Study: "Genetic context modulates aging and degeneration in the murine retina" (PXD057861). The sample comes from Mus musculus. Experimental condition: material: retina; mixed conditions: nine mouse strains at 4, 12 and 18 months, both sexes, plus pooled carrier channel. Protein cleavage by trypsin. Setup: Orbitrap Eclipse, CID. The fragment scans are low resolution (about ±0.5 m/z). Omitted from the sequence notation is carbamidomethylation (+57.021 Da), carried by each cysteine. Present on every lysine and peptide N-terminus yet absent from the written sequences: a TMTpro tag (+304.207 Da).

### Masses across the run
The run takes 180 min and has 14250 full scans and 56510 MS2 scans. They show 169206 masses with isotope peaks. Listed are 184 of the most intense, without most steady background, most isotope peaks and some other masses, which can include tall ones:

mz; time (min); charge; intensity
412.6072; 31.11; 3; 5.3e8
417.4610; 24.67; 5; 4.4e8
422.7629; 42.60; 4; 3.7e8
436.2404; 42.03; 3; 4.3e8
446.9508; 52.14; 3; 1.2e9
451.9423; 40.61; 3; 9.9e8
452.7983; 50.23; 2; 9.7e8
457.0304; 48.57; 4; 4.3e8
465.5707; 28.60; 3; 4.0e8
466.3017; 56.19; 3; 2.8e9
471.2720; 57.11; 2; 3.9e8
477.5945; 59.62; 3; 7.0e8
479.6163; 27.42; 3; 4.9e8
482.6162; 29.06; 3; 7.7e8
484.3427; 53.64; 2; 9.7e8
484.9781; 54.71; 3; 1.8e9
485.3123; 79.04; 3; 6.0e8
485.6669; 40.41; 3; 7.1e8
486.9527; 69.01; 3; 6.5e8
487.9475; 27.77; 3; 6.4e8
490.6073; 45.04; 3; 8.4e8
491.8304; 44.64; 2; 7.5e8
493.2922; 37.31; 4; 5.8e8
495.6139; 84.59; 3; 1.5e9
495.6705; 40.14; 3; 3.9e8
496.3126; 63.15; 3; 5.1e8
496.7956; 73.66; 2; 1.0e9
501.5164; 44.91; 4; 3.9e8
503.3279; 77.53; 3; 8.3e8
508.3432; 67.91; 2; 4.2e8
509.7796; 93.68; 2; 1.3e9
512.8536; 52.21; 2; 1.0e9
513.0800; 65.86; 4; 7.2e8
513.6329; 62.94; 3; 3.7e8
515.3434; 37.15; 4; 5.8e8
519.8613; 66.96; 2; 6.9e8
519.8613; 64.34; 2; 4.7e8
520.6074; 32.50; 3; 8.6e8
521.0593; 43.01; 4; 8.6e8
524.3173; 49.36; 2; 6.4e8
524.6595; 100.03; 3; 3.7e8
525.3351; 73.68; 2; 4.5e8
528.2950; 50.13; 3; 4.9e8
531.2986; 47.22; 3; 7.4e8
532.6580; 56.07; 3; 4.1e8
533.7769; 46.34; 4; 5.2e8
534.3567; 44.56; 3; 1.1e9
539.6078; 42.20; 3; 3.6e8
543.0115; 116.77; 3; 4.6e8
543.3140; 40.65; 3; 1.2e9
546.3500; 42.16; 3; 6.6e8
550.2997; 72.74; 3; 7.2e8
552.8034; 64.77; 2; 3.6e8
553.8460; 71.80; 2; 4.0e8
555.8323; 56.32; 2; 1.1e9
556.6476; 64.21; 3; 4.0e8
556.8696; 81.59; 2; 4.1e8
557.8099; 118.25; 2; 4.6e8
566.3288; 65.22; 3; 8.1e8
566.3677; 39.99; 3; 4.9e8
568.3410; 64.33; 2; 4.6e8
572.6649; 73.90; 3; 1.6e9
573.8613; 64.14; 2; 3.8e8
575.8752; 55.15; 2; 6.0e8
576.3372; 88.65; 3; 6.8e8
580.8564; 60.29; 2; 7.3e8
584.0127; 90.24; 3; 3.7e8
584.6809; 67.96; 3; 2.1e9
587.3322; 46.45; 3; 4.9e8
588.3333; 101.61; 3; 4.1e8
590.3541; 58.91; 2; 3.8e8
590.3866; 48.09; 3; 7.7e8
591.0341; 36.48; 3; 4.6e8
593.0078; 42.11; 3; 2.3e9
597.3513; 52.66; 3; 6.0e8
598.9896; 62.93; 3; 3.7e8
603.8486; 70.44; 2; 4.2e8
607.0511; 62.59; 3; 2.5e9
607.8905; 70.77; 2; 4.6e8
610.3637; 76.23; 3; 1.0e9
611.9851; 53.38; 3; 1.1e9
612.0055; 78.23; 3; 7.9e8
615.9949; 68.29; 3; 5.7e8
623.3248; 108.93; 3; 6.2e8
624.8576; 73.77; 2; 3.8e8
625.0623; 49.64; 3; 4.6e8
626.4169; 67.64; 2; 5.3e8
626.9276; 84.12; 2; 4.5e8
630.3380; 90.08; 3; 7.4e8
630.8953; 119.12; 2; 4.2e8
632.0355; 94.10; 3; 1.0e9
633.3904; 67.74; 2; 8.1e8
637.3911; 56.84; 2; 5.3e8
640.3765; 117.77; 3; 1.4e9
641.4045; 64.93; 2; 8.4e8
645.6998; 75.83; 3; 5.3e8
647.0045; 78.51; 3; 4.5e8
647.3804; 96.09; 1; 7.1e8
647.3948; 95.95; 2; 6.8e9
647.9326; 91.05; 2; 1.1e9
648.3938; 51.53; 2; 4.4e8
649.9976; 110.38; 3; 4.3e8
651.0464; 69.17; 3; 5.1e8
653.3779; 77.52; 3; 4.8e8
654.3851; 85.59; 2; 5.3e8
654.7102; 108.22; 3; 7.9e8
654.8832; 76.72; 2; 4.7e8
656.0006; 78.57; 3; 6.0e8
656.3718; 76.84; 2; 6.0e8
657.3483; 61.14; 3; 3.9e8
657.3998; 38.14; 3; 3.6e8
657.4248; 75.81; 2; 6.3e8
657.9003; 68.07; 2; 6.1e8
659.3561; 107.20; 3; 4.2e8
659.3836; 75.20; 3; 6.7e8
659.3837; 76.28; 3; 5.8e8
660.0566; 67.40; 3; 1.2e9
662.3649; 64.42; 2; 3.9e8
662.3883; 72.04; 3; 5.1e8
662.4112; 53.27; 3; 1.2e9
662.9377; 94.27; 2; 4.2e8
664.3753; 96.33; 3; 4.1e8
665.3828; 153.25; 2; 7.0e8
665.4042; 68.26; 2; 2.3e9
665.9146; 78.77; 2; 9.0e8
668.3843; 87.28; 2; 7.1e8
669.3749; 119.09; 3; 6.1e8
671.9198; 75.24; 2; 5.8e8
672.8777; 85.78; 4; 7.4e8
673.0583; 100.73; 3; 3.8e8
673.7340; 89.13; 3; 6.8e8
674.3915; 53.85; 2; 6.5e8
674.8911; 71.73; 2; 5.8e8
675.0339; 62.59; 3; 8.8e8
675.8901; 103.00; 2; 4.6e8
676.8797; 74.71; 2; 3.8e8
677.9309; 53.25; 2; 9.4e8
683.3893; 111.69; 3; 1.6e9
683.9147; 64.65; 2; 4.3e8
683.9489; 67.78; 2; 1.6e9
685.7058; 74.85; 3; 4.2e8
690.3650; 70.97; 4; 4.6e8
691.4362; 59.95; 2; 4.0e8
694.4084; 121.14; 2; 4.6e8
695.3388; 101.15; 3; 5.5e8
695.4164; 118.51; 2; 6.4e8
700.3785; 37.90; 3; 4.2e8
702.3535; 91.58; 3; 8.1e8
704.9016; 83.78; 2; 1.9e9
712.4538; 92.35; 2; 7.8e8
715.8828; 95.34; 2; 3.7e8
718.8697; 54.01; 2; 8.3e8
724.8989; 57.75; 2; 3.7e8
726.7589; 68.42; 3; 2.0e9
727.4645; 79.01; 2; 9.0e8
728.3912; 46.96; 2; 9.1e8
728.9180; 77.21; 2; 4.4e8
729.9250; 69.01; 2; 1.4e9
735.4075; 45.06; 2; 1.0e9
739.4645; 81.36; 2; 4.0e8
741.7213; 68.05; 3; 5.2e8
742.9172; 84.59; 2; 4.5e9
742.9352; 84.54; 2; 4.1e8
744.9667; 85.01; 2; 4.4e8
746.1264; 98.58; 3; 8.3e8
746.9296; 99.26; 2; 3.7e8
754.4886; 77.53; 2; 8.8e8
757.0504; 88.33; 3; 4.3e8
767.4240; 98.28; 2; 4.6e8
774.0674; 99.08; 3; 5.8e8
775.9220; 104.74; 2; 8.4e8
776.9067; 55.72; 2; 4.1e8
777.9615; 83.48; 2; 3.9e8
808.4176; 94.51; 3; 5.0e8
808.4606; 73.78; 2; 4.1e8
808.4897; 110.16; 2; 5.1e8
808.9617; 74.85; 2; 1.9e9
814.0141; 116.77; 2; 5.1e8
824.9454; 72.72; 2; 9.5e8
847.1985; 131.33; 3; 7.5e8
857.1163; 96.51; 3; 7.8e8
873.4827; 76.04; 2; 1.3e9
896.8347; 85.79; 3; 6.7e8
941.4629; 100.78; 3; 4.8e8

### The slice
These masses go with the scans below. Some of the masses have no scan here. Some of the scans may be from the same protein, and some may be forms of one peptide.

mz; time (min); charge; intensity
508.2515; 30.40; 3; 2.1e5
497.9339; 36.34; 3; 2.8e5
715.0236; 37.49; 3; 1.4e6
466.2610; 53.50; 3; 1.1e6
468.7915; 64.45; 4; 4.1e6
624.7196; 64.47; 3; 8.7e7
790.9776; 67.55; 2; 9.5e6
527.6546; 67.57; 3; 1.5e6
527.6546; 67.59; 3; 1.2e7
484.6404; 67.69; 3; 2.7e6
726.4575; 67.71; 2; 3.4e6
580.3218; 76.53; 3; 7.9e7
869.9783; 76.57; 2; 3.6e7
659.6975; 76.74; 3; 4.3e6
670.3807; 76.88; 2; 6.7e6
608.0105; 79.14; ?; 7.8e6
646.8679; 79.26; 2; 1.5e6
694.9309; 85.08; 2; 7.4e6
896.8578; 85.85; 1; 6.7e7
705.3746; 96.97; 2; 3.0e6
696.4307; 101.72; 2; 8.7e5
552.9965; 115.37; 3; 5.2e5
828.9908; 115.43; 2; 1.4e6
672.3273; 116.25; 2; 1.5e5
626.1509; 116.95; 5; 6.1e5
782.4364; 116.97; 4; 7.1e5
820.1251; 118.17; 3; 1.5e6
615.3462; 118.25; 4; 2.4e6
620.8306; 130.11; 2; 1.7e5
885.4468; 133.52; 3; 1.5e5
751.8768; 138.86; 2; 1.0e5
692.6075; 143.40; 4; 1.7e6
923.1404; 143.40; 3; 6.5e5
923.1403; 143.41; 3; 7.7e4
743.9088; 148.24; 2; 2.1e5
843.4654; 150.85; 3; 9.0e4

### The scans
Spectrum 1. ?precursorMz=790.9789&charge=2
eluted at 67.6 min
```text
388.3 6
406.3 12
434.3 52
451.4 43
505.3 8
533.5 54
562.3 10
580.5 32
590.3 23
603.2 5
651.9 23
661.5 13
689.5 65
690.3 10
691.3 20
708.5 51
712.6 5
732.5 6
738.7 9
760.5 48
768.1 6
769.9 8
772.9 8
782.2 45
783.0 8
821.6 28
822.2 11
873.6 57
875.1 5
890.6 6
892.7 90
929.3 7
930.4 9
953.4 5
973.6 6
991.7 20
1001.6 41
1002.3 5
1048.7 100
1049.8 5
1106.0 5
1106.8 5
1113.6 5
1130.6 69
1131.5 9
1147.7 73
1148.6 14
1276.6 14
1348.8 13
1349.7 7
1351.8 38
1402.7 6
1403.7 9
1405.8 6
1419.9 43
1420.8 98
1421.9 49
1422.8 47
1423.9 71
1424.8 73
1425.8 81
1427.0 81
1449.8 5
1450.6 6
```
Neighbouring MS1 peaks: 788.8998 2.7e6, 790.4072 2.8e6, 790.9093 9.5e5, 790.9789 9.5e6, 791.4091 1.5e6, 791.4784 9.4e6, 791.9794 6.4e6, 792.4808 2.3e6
Peptide: EVGVALQEK (99%)
Fragment annotation:
406.3 → a1
434.3 → b1
451.4 → y1
505.3 → a2
533.5 → b2
562.3 → a3 or y2-H2O
580.5 → y2
590.3 → b3
661.5 → a4
689.5 → b4
708.5 → y3
732.5 → a5
760.5 → b5
782.2 → p-H2O++
821.6 → y4
873.6 → b6
892.7 → y5
991.7 → y6
1001.6 → b7
1048.7 → y7
1049.8 → y7 13C
1113.6 → b8-NH3
1130.6 → b8
1131.5 → b8 13C
1147.7 → y8
1148.6 → y8 13C

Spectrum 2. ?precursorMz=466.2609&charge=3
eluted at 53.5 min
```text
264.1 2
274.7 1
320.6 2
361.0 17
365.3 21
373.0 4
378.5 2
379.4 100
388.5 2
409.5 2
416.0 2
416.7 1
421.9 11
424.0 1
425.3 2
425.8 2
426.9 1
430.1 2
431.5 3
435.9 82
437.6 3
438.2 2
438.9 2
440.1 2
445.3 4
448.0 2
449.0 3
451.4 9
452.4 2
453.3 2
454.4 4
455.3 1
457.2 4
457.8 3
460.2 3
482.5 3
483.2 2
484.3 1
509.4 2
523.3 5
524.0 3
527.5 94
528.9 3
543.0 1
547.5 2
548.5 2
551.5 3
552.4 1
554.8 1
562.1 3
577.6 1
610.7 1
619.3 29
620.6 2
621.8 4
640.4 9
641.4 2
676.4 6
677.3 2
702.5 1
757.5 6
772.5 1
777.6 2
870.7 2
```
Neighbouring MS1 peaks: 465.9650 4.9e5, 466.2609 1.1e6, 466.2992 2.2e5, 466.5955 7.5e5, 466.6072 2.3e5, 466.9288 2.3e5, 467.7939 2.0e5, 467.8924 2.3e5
Peptide: SMPHLPGTPR (99%)
Fragment annotation:
264.1 → y5++
379.4 → b4++
435.9 → b5++
523.3 → b2
527.5 → y5
640.4 → y6
641.4 → y6 13C
757.5 → b4

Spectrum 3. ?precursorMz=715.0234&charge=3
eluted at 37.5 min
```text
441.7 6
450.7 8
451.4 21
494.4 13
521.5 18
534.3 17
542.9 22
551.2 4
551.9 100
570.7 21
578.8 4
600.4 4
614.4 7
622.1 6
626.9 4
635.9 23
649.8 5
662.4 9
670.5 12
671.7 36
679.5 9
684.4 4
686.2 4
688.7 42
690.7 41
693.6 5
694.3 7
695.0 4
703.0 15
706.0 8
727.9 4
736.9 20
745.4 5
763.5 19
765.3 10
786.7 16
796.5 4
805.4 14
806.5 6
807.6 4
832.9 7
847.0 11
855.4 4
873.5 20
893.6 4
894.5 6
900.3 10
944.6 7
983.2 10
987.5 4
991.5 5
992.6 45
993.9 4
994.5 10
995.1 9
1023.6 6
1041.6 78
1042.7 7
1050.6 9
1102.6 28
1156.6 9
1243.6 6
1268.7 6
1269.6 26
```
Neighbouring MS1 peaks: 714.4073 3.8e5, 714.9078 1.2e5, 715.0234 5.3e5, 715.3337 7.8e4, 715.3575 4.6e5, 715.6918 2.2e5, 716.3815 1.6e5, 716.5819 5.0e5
Peptide: GGDGATHSDPASDGYK (99%)
Fragment annotation:
451.4 → y1
494.4 → b8++
521.5 → y7++
534.3 → b3
542.9 → b9-H2O++
551.9 → b9++
578.8 → y8++
600.4 → b10++
614.4 → y2
626.9 → b11-H2O++
635.9 → b11++
662.4 → b5
670.5 → b12-H2O++
671.7 → y3
679.5 → b12++
690.7 → y10++
727.9 → b13-H2O++
736.9 → b13++
745.4 → b6-H2O
763.5 → b6
765.3 → b14++
796.5 → y13-H2O++
805.4 → y13++
847.0 → b15++
873.5 → y5
944.6 → y6
987.5 → b8
1023.6 → y7-H2O
1041.6 → y7
1042.7 → y7 13C
1102.6 → b9
1156.6 → y8
1243.6 → y9

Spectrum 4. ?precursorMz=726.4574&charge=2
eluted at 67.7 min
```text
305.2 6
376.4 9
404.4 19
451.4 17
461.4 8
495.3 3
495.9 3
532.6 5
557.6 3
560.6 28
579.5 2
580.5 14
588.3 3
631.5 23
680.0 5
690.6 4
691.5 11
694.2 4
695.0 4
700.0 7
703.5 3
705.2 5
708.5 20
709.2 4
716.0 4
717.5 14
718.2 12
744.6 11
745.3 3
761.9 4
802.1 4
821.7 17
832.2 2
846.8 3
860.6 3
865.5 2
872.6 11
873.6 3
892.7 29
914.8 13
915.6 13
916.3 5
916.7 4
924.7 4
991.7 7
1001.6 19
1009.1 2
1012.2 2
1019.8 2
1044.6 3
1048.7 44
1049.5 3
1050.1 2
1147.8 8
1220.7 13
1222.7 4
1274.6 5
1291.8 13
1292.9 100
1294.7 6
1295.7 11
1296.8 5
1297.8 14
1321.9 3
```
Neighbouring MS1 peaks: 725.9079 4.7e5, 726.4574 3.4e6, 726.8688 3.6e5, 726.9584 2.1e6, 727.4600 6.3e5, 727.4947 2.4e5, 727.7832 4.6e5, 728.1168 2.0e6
Against scan 1, the neutral mass is about 129.04 Da lighter. Shared peaks include scan 1's y1, y2, y3, y4, y5, y6 and y7. Moved by the same mass: scan 1's b2 to 404.4 (b1 here), b3 to 461.4 (b2 here), b4 to 560.6 (b3 here), b5 to 631.5 (b4 here), b6 to 744.6 (b5 here).
Peptide: VGVALQEK (99%)
Fragment annotation:
376.4 → a1
404.4 → b1
451.4 → y1
461.4 → b2
560.6 → b3
580.5 → y2
631.5 → b4
690.6 → y3-H2O
691.5 → y3-NH3
708.5 → y3
717.5 → p-H2O++
744.6 → b5
821.7 → y4
872.6 → b6
873.6 → b6 13C
892.7 → y5
991.7 → y6
1001.6 → b7
1048.7 → y7
1049.5 → y7 13C

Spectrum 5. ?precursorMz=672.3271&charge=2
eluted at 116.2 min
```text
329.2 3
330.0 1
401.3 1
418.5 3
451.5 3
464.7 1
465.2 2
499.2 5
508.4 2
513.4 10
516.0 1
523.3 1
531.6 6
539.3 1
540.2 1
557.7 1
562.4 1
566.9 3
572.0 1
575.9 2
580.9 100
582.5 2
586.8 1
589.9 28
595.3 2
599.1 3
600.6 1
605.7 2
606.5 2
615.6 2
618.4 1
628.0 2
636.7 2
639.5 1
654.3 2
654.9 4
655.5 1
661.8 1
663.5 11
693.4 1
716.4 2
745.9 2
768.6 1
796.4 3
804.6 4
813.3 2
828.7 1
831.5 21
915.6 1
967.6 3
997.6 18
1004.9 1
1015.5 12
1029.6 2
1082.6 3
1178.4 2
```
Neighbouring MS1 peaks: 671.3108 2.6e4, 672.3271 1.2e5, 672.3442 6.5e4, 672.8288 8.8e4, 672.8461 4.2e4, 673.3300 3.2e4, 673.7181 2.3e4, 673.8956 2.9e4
Peptide: FYTDPSYF (98%)
Fragment annotation:
329.2 → y2
513.4 → y4
663.5 → p-H2O++
716.4 → b3
831.5 → b4
997.6 → b6-H2O
1015.5 → b6

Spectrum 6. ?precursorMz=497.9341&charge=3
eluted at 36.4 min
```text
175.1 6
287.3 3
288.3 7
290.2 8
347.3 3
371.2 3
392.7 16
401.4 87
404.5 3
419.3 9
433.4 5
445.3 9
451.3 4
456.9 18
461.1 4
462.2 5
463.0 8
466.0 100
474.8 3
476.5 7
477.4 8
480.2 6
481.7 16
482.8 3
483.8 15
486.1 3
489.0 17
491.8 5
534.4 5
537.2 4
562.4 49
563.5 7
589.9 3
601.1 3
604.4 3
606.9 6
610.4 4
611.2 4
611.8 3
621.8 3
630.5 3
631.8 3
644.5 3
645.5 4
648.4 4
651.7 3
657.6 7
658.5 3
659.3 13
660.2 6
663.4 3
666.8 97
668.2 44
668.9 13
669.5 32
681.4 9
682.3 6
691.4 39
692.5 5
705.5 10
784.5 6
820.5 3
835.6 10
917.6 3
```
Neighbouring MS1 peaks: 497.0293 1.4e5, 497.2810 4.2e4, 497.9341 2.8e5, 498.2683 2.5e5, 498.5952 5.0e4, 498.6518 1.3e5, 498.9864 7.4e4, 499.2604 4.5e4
Peptide: GAEEPERPFR (98%)
Fragment annotation:
175.1 → y1
392.7 → y6-H2O++ or y6-NH3++
401.4 → y6++
419.3 → y3
433.4 → b2
456.9 → y7-H2O++
466.0 → y7++
534.4 → a3
562.4 → b3
563.5 → b3 13C
659.3 → b9++
691.4 → b4
692.5 → b4 13C
917.6 → b6

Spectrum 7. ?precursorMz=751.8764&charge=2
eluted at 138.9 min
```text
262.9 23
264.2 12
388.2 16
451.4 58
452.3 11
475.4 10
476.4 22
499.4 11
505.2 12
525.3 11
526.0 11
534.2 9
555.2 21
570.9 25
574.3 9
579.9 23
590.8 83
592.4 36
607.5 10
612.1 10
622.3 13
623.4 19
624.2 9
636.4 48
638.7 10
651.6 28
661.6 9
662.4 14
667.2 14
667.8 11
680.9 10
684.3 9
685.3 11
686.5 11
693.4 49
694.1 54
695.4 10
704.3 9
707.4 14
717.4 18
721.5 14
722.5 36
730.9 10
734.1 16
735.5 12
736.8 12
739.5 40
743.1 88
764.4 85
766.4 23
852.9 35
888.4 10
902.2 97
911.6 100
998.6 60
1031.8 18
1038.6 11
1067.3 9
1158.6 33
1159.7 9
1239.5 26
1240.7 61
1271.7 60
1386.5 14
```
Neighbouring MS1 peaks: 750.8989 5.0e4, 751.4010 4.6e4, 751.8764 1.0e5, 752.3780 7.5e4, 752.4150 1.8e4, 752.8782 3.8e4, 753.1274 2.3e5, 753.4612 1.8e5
Peptide: CWIFSCLNV (99%)
Fragment annotation:
574.3 → y5-H2O
592.4 → y5
623.4 → a2
739.5 → y6
743.1 → p-H2O++
764.4 → b3
911.6 → b4
998.6 → b5
1038.6 → y8
1158.6 → b6
1159.7 → b6 13C
1271.7 → b7

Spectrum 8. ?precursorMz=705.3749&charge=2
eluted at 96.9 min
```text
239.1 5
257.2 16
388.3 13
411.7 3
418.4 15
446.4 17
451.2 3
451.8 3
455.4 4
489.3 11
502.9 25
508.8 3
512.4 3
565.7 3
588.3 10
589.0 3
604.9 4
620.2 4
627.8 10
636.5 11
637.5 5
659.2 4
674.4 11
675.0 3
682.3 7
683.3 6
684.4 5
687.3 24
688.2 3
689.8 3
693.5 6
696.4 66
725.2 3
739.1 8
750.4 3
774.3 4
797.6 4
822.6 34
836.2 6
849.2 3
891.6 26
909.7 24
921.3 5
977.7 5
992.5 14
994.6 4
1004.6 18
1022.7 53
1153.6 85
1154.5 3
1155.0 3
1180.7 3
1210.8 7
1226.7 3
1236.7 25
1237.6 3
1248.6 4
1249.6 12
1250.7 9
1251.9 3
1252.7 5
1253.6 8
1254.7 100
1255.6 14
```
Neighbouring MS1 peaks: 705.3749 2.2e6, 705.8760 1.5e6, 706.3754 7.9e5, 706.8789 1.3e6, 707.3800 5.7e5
Peptide: LAFGESLMTH (99%)
Fragment annotation:
239.1 → y2-H2O
257.2 → y2
388.3 → y3
418.4 → b1
489.3 → b2
588.3 → y5
636.5 → b3
637.5 → b3 13C
693.5 → b4
696.4 → p-H2O++
774.3 → y7
822.6 → b5
891.6 → b6-H2O
909.7 → b6
992.5 → y9
1004.6 → b7-H2O
1022.7 → b7
1153.6 → b8
1154.5 → b8 13C
1226.7 → a9
1236.7 → b9-H2O
1237.6 → b9-H2O 13C
1254.7 → b9
1255.6 → b9 13C

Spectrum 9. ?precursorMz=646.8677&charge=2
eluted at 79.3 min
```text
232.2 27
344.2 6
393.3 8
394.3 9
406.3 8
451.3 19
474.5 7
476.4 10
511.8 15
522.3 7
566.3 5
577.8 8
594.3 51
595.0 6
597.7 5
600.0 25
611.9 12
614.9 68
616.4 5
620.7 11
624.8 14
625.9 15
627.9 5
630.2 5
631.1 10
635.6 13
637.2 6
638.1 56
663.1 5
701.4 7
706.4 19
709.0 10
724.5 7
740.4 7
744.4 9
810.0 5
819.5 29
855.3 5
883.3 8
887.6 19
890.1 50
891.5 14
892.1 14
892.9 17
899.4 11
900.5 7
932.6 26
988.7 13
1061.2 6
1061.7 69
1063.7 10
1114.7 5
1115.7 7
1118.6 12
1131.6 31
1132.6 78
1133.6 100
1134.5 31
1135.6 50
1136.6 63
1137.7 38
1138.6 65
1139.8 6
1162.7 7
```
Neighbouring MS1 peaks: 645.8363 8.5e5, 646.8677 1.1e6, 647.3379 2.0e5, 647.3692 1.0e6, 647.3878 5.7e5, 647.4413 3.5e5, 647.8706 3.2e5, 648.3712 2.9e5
Peptide: TWNLIEGR (99%)
Fragment annotation:
232.2 → y2
344.2 → y3-NH3
406.3 → b1
474.5 → y4
638.1 → p-H2O++
701.4 → y6
706.4 → b3
819.5 → b4
887.6 → y7
932.6 → b5
1061.7 → b6
1118.6 → b7

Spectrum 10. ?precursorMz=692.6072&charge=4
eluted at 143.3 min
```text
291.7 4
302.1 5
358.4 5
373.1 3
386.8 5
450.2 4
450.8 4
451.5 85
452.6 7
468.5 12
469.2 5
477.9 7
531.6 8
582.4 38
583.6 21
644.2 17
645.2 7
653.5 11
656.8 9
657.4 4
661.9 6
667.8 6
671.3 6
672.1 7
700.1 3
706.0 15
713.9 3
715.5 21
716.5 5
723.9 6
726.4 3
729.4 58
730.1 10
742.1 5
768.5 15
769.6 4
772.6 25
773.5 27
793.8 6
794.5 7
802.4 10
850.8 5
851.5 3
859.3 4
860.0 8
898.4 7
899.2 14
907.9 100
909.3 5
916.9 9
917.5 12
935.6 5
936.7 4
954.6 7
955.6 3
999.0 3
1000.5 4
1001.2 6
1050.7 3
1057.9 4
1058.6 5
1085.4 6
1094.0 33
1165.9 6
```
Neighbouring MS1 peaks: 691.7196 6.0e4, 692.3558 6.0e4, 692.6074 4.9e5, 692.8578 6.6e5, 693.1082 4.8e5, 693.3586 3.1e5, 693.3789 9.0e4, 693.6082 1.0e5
Peptide: LLLAGYDDFNCNIWDAMK (99%)
Fragment annotation:
291.7 → y2++
451.5 → y1
452.6 → y1 13C
468.5 → b6++
582.4 → y2
653.5 → y3
656.8 → b9++
715.5 → b4
716.5 → b4 13C
768.5 → y4
769.6 → y4 13C
772.6 → b5
802.4 → y10++
907.9 → b13++
916.9 → y12++
935.6 → b6
954.6 → y5
955.6 → y5 13C
1000.5 → b14++
1050.7 → b7
1094.0 → b16++

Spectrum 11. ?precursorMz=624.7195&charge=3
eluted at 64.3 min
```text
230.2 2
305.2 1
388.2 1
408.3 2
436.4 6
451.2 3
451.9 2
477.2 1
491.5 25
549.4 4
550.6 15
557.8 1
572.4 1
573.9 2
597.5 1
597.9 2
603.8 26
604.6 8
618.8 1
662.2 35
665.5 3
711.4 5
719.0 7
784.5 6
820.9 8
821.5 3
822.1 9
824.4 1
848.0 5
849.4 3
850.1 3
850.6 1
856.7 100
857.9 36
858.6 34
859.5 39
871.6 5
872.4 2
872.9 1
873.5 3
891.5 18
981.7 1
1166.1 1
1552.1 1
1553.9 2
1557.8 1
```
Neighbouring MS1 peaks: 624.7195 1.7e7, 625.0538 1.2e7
Peptide: MIKPEDVK (99%)
Fragment annotation:
436.4 → b1
451.2 → y1
491.5 → b3++
549.4 → b2
550.6 → y2
662.2 → b6++
665.5 → y3
711.4 → b7++
719.0 → y7++
873.5 → y5-H2O
891.5 → y5
981.7 → b3

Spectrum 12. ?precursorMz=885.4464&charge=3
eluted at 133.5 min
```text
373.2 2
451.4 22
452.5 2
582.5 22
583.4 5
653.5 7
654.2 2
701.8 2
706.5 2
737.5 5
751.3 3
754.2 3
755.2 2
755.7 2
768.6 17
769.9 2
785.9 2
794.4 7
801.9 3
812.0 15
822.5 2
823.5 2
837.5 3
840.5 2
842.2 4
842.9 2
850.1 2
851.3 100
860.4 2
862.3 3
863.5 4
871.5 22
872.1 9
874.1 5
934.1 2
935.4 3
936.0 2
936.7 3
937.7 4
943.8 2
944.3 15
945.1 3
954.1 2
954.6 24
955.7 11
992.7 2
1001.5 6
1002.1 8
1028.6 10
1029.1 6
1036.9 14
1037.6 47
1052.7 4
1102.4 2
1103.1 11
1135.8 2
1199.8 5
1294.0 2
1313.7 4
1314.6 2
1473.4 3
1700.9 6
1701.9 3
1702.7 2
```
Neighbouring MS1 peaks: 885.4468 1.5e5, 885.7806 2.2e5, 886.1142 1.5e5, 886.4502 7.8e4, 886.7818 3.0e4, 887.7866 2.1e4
Compared with scan 10, this peptide measures about 113.08 Da lighter. Recurring here: scan 10's y1, y2, y3, y4, y5 and y10++. Moved by the same mass, divided by the ion's charge: that scan's b6 to 822.5 (b5 here), b7 to 937.7 (b6 here), b13++ to 851.3 (b12++ here), b14++ to 944.3 (b13++ here).
Peptide: LLAGYDDFNCNIWDAMK (99%)
Fragment annotation:
451.4 → y1
452.5 → y1 13C
582.5 → y2
583.4 → y2 13C
653.5 → y3
737.5 → b10++
768.6 → y4
801.9 → y10++
822.5 → b5
842.2 → b12-H2O++
851.3 → b12++
936.7 → y5-H2O
937.7 → b6
944.3 → b13++
954.6 → y5
955.7 → y5 13C
1001.5 → b14++
1036.9 → b15++
1052.7 → b7
1199.8 → b8
1313.7 → b9
1314.6 → b9 13C
1700.9 → b12
1701.9 → b12 13C

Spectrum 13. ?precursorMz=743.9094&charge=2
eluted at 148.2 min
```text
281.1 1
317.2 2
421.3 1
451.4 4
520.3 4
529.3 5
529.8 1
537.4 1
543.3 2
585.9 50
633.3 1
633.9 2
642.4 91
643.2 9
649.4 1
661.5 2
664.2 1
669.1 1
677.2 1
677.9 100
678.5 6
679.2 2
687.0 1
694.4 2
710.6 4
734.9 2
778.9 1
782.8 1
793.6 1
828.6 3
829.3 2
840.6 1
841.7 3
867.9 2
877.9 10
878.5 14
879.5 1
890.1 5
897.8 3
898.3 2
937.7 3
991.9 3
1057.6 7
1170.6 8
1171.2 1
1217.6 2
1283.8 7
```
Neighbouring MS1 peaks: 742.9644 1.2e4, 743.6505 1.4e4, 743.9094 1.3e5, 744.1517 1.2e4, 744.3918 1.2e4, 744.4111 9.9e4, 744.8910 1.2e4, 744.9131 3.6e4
Peptide: EFIFSELLAN (90%)
Fragment annotation:
317.2 → y3
694.4 → b3
841.7 → b4
1057.6 → b6
1170.6 → b7
1283.8 → b8

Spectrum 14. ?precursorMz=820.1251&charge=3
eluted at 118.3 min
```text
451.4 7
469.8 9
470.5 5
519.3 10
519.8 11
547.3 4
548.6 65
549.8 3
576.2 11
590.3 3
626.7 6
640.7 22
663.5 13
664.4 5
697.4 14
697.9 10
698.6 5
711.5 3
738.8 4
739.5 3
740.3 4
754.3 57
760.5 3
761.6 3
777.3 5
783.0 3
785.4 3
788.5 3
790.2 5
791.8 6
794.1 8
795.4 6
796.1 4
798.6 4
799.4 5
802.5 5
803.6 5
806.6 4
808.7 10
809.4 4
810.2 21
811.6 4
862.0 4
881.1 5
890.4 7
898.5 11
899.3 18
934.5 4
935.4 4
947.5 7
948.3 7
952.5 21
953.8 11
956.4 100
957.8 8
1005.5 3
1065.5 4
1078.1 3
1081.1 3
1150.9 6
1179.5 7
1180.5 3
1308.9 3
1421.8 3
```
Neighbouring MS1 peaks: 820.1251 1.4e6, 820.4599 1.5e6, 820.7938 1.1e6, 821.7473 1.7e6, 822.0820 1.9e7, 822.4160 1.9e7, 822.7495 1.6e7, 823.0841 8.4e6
Peptide: AHLLAQVIENLECDPK (99%)
Fragment annotation:
451.4 → y1
469.8 → b6++
519.8 → b7++
548.6 → y2
576.2 → b8++
640.7 → b9++
663.5 → y3
664.4 → y3 13C
697.4 → b10++
739.5 → b4
754.3 → b11++
898.5 → b13++
934.5 → y5-H2O
952.5 → y5
956.4 → b14++
1065.5 → y6
1150.9 → b8
1179.5 → y7
1180.5 → y7 13C
1421.8 → y9

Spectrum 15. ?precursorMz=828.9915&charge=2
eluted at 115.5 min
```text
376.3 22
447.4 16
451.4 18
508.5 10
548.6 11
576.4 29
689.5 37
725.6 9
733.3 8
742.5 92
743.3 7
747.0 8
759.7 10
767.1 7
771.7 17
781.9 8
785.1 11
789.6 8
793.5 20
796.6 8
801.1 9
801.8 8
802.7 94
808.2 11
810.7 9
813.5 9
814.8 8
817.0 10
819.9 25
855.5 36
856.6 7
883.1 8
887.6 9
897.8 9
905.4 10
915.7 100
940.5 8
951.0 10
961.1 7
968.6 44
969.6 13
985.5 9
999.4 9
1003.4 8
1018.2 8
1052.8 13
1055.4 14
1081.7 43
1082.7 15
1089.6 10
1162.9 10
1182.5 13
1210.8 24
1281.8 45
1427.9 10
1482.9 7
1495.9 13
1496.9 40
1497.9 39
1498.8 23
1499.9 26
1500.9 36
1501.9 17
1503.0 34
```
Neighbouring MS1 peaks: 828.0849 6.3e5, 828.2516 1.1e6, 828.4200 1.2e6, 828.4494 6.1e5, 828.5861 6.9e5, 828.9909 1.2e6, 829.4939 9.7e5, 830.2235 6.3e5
Peptide: AAELLLPAAAAWR (99%)
Fragment annotation:
376.3 → b1
447.4 → b2
576.4 → b3
689.5 → b4
742.5 → y7
743.3 → y7 13C
802.7 → b5
819.9 → p-H2O++
855.5 → y8
856.6 → y8 13C
915.7 → b6
968.6 → y9
969.6 → y9 13C
1081.7 → y10
1082.7 → y10 13C
1210.8 → y11
1281.8 → y12
1482.9 → b12

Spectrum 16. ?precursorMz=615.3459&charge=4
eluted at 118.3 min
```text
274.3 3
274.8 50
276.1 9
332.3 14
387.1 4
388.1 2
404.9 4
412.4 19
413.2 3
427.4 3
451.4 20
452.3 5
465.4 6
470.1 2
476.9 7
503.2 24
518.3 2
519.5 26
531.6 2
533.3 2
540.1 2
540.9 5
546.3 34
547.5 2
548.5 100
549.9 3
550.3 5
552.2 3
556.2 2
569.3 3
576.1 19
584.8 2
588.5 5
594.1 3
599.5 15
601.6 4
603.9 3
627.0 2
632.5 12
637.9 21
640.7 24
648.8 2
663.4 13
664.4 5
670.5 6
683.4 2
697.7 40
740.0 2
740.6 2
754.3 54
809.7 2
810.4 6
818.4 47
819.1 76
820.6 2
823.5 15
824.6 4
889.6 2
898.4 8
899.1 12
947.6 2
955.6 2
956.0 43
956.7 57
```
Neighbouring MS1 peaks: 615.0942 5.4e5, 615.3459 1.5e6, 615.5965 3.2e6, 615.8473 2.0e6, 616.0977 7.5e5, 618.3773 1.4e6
Same neutral mass as scan 14, at another charge and at about the same time. Recurring here: scan 14's b8++, b9++, b10++, b11++, b14++, y1, y2 and y3.
Peptide: AHLLAQVIENLECDPK (99%)
Fragment annotation:
274.8 → y2++
332.3 → y3++
412.4 → y4++
451.4 → y1
452.3 → y1 13C
519.5 → b7++
548.5 → y2
576.1 → b8++
640.7 → b9++
663.4 → y3
664.4 → y3 13C
697.7 → b10++
754.3 → b11++
818.4 → b12++
823.5 → y4
824.6 → y4 13C
956.0 → b14++

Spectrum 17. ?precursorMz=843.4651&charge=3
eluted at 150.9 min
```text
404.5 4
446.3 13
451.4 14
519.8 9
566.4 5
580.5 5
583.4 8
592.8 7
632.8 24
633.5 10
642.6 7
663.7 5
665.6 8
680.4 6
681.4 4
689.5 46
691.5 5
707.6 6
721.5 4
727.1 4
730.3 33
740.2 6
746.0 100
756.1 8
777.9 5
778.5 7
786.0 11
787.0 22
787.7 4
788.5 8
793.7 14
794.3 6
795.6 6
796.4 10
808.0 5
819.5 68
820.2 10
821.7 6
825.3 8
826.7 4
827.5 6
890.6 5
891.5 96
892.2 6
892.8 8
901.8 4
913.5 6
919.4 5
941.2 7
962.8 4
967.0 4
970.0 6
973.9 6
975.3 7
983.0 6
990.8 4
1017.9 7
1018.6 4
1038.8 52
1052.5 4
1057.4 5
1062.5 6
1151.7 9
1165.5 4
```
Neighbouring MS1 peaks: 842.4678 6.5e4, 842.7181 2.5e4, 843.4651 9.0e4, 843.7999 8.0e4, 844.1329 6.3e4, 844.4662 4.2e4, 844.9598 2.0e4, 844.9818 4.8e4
Peptide: MEDLSLGDVLLFPIDDK (99%)
Fragment annotation:
446.3 → y5++
451.4 → y1
519.8 → y6++
566.4 → y2
583.4 → b8++
632.8 → b9++ or y8++
680.4 → b3
689.5 → b10++
740.2 → y10++
746.0 → b11++
793.7 → b4
819.5 → b12++
825.3 → y12++
891.5 → y5
1038.8 → y6
1151.7 → y7
1165.5 → b8

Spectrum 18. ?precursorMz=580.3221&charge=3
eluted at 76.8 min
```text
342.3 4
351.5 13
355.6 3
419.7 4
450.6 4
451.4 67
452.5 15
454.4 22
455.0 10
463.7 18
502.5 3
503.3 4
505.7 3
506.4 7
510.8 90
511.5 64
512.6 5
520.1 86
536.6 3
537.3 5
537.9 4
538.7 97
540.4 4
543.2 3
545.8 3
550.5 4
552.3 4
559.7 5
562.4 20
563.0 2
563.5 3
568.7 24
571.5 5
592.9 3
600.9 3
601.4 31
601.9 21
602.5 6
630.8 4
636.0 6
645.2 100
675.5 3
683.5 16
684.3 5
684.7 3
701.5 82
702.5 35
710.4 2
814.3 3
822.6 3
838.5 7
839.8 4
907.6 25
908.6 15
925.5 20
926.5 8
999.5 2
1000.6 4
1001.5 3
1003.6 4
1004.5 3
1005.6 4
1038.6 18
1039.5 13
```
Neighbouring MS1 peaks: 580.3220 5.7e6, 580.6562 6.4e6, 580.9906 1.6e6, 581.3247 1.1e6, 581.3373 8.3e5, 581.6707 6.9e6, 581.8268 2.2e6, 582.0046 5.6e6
Peptide: QEFESIYSK (99%)
Fragment annotation:
351.5 → y3++
419.7 → b4++
451.4 → y1
452.5 → y1 13C
454.4 → b5-H2O++
463.7 → b5++
510.8 → b6-H2O++
520.1 → b6++
562.4 → b2
601.4 → b7++
645.2 → b8++
683.5 → y3-H2O
684.3 → y3-H2O 13C
701.5 → y3
702.5 → y3 13C
838.5 → b4
907.6 → b5-H2O
908.6 → b5-H2O 13C
925.5 → b5
926.5 → b5 13C
1038.6 → b6
1039.5 → b6 13C

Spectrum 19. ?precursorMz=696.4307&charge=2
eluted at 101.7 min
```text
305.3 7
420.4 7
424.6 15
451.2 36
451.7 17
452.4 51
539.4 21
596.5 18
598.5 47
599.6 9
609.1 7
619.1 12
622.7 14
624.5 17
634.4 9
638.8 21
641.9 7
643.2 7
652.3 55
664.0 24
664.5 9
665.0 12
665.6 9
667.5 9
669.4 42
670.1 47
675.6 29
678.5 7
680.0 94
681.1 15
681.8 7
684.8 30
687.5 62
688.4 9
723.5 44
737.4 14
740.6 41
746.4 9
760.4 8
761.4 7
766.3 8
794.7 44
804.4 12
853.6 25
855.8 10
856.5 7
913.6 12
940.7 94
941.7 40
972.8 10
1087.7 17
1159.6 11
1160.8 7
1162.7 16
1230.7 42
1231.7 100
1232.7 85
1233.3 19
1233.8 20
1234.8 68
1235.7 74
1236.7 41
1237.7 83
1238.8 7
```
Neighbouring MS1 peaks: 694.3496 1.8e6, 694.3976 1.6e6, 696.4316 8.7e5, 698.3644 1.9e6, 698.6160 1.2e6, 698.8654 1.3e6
Peptide: FSLAAFK (99%)
Fragment annotation:
452.4 → b1
539.4 → b2
598.5 → y2
599.6 → y2 13C
624.5 → a3
634.4 → b3-H2O
669.4 → y3
687.5 → p-H2O++
723.5 → b4
740.6 → y4
794.7 → b5
853.6 → y5
913.6 → a6
940.7 → y6
941.7 → y6 13C

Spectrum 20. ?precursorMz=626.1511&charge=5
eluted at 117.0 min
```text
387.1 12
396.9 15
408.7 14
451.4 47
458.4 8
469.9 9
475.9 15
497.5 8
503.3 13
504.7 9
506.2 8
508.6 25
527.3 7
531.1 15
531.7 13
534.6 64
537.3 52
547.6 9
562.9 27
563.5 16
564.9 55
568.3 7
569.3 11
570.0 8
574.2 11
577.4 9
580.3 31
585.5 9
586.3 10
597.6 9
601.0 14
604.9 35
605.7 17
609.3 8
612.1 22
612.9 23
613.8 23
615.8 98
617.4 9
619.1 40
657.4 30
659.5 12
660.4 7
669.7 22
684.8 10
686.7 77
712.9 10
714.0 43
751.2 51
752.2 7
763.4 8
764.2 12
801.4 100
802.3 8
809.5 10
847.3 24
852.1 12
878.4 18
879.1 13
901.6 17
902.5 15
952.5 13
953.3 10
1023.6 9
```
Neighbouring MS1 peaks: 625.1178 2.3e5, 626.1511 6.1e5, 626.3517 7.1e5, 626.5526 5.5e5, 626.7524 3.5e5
Peptide: RPLVLQLVNSTTEYAEFLHCK (99%)
Fragment annotation:
451.4 → y1
534.6 → y10+++
568.3 → y11+++
604.9 → y7++
669.7 → b9++
712.9 → b10++
751.2 → y9++
763.4 → b11++
801.4 → y10++
852.1 → y11++
952.5 → y13++

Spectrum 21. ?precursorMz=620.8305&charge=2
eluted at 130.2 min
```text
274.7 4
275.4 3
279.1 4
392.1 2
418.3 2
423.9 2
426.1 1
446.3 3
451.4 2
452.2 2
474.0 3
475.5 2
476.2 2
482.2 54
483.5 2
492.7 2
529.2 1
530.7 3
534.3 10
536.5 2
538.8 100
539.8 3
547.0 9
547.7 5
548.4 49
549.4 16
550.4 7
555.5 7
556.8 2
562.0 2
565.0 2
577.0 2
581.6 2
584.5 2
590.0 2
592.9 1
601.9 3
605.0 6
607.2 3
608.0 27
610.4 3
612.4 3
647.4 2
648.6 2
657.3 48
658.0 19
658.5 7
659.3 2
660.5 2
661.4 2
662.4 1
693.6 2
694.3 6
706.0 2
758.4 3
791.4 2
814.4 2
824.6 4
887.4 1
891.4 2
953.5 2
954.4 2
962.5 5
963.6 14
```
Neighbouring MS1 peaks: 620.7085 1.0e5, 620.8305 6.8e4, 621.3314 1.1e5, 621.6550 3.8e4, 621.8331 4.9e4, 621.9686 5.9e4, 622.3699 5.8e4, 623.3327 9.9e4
Peptide: unidentified

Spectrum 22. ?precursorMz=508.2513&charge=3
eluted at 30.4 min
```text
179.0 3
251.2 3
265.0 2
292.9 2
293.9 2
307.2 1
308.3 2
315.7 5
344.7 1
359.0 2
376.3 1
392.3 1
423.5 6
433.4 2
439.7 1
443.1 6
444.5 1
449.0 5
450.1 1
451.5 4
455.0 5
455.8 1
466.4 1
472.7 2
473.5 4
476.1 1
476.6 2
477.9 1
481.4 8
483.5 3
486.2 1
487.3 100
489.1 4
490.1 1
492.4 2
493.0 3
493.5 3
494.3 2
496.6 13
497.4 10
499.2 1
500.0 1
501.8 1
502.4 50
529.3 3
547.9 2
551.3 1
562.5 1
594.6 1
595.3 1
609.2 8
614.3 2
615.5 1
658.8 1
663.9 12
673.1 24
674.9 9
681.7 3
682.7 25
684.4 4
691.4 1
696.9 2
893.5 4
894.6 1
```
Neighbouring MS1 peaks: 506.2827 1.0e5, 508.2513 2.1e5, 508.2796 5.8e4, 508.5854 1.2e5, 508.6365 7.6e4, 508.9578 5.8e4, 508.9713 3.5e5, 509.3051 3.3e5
Peptide: SHTGERPFQC (95%)
Fragment annotation:
179.0 → y1
315.7 → b3++
487.3 → b6++
502.4 → p-H2O+++
529.3 → b2
663.9 → b9-H2O++
673.1 → b9++
893.5 → y7
894.6 → y7 13C

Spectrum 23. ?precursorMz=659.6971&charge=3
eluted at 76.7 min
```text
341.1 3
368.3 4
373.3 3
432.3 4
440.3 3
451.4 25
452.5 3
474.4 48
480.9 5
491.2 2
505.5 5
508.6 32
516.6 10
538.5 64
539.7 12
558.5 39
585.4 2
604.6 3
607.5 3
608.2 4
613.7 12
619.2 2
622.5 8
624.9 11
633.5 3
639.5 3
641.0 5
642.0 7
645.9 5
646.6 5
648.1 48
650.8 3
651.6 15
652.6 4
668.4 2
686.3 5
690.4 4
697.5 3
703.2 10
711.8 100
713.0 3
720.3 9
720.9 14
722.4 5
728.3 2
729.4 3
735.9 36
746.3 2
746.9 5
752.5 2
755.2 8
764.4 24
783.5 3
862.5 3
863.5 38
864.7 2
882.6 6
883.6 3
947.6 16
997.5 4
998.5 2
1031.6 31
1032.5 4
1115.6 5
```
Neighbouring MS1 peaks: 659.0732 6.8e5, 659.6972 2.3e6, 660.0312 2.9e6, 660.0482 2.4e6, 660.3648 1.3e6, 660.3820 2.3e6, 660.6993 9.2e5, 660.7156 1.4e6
Peptide: SLYDVDGNGTISK (99%)
Fragment annotation:
451.4 → y1
452.5 → y1 13C
505.5 → b2
538.5 → y2
539.7 → y2 13C
613.7 → b9++
633.5 → y3-H2O
651.6 → y3
652.6 → y3 13C
668.4 → b3
711.8 → b11-H2O++
720.3 → b11++
752.5 → y4
764.4 → b12++
783.5 → b4
882.6 → b5
883.6 → b5 13C
997.5 → b6
998.5 → b6 13C

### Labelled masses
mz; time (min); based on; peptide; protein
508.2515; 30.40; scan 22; SHTGERPFQC; Ctcf (or a close relative)
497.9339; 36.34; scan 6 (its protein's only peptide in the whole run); GAEEPERPFR; Tasor (rests on one peptide)
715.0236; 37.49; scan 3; GGDGATHSDPASDGYK; Map7
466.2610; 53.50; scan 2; SMPHLPGTPR; Map7
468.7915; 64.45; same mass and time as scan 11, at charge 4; MIKPEDVK; Rcvrn
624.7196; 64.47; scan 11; MIKPEDVK; Rcvrn
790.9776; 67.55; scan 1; EVGVALQEK; Akr1b1
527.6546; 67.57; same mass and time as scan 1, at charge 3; EVGVALQEK; Akr1b1
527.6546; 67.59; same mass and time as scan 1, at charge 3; EVGVALQEK; Akr1b1
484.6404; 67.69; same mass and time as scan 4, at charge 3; VGVALQEK; Akr1b1
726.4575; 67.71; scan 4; VGVALQEK; Akr1b1
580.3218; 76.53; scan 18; QEFESIYSK; Rcvrn
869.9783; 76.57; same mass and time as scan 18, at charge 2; QEFESIYSK; Rcvrn
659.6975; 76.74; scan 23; SLYDVDGNGTISK; Rcvrn
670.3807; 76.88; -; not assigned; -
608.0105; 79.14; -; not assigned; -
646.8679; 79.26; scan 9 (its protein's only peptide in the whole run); TWNLIEGR; Pak1ip1 (rests on one peptide)
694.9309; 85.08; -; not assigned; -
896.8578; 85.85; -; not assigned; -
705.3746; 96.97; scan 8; LAFGESLMTH; Blmh
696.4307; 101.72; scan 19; FSLAAFK; Tasp1
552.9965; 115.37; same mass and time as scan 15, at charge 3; AAELLLPAAAAWR; QNG1
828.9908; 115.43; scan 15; AAELLLPAAAAWR; QNG1
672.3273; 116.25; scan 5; FYTDPSYF; Wasf3
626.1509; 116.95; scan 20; RPLVLQLVNSTTEYAEFLHCK; Dnm1
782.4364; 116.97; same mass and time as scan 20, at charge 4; RPLVLQLVNSTTEYAEFLHCK; Dnm1
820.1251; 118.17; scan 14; AHLLAQVIENLECDPK; Dcps
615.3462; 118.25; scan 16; AHLLAQVIENLECDPK; Dcps
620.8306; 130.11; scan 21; not assigned; -
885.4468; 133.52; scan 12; LLAGYDDFNCNIWDAMK; Gnb2
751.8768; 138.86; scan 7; CWIFSCLNV; Blmh
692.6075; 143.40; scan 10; LLLAGYDDFNCNIWDAMK; Gnb2
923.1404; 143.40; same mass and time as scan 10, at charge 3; LLLAGYDDFNCNIWDAMK; Gnb2
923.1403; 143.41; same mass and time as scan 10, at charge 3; LLLAGYDDFNCNIWDAMK; Gnb2
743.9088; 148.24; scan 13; EFIFSELLAN; Dnm1
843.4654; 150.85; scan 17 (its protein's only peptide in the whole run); MEDLSLGDVLLFPIDDK; Chd1l (rests on one peptide)

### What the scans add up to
- Scans 1 and 4: 2 peptides of Aldo-keto reductase family 1 member B1 (Akr1b1, P45376). These scans cover residues 54-62 of its 316 residues.
- Scans 2 and 3: 2 peptides of Ensconsin (Map7, O88735). These scans cover residues 13-28 and 336-345 of its 730 residues.
- Scans 7 and 8: 2 peptides of Bleomycin hydrolase (Blmh, Q8R016). These scans cover residues 73-81 and 363-372 of its 455 residues.
- Scans 10 and 12: 2 peptides of Guanine nucleotide-binding protein G(I)/G(S)/G(T) subunit beta-2 (Gnb2, P62880). These scans cover residues 284-301 of its 340 residues.
- Scans 11, 18 and 23: 3 peptides of Recoverin (Rcvrn, P34057). These scans cover residues 47-55, 107-119 and 132-139 of its 202 residues.
- Scans 13 and 20: 2 peptides of Dynamin-1 (Dnm1, P39053). These scans cover residues 67-87 and 695-704 of its 867 residues.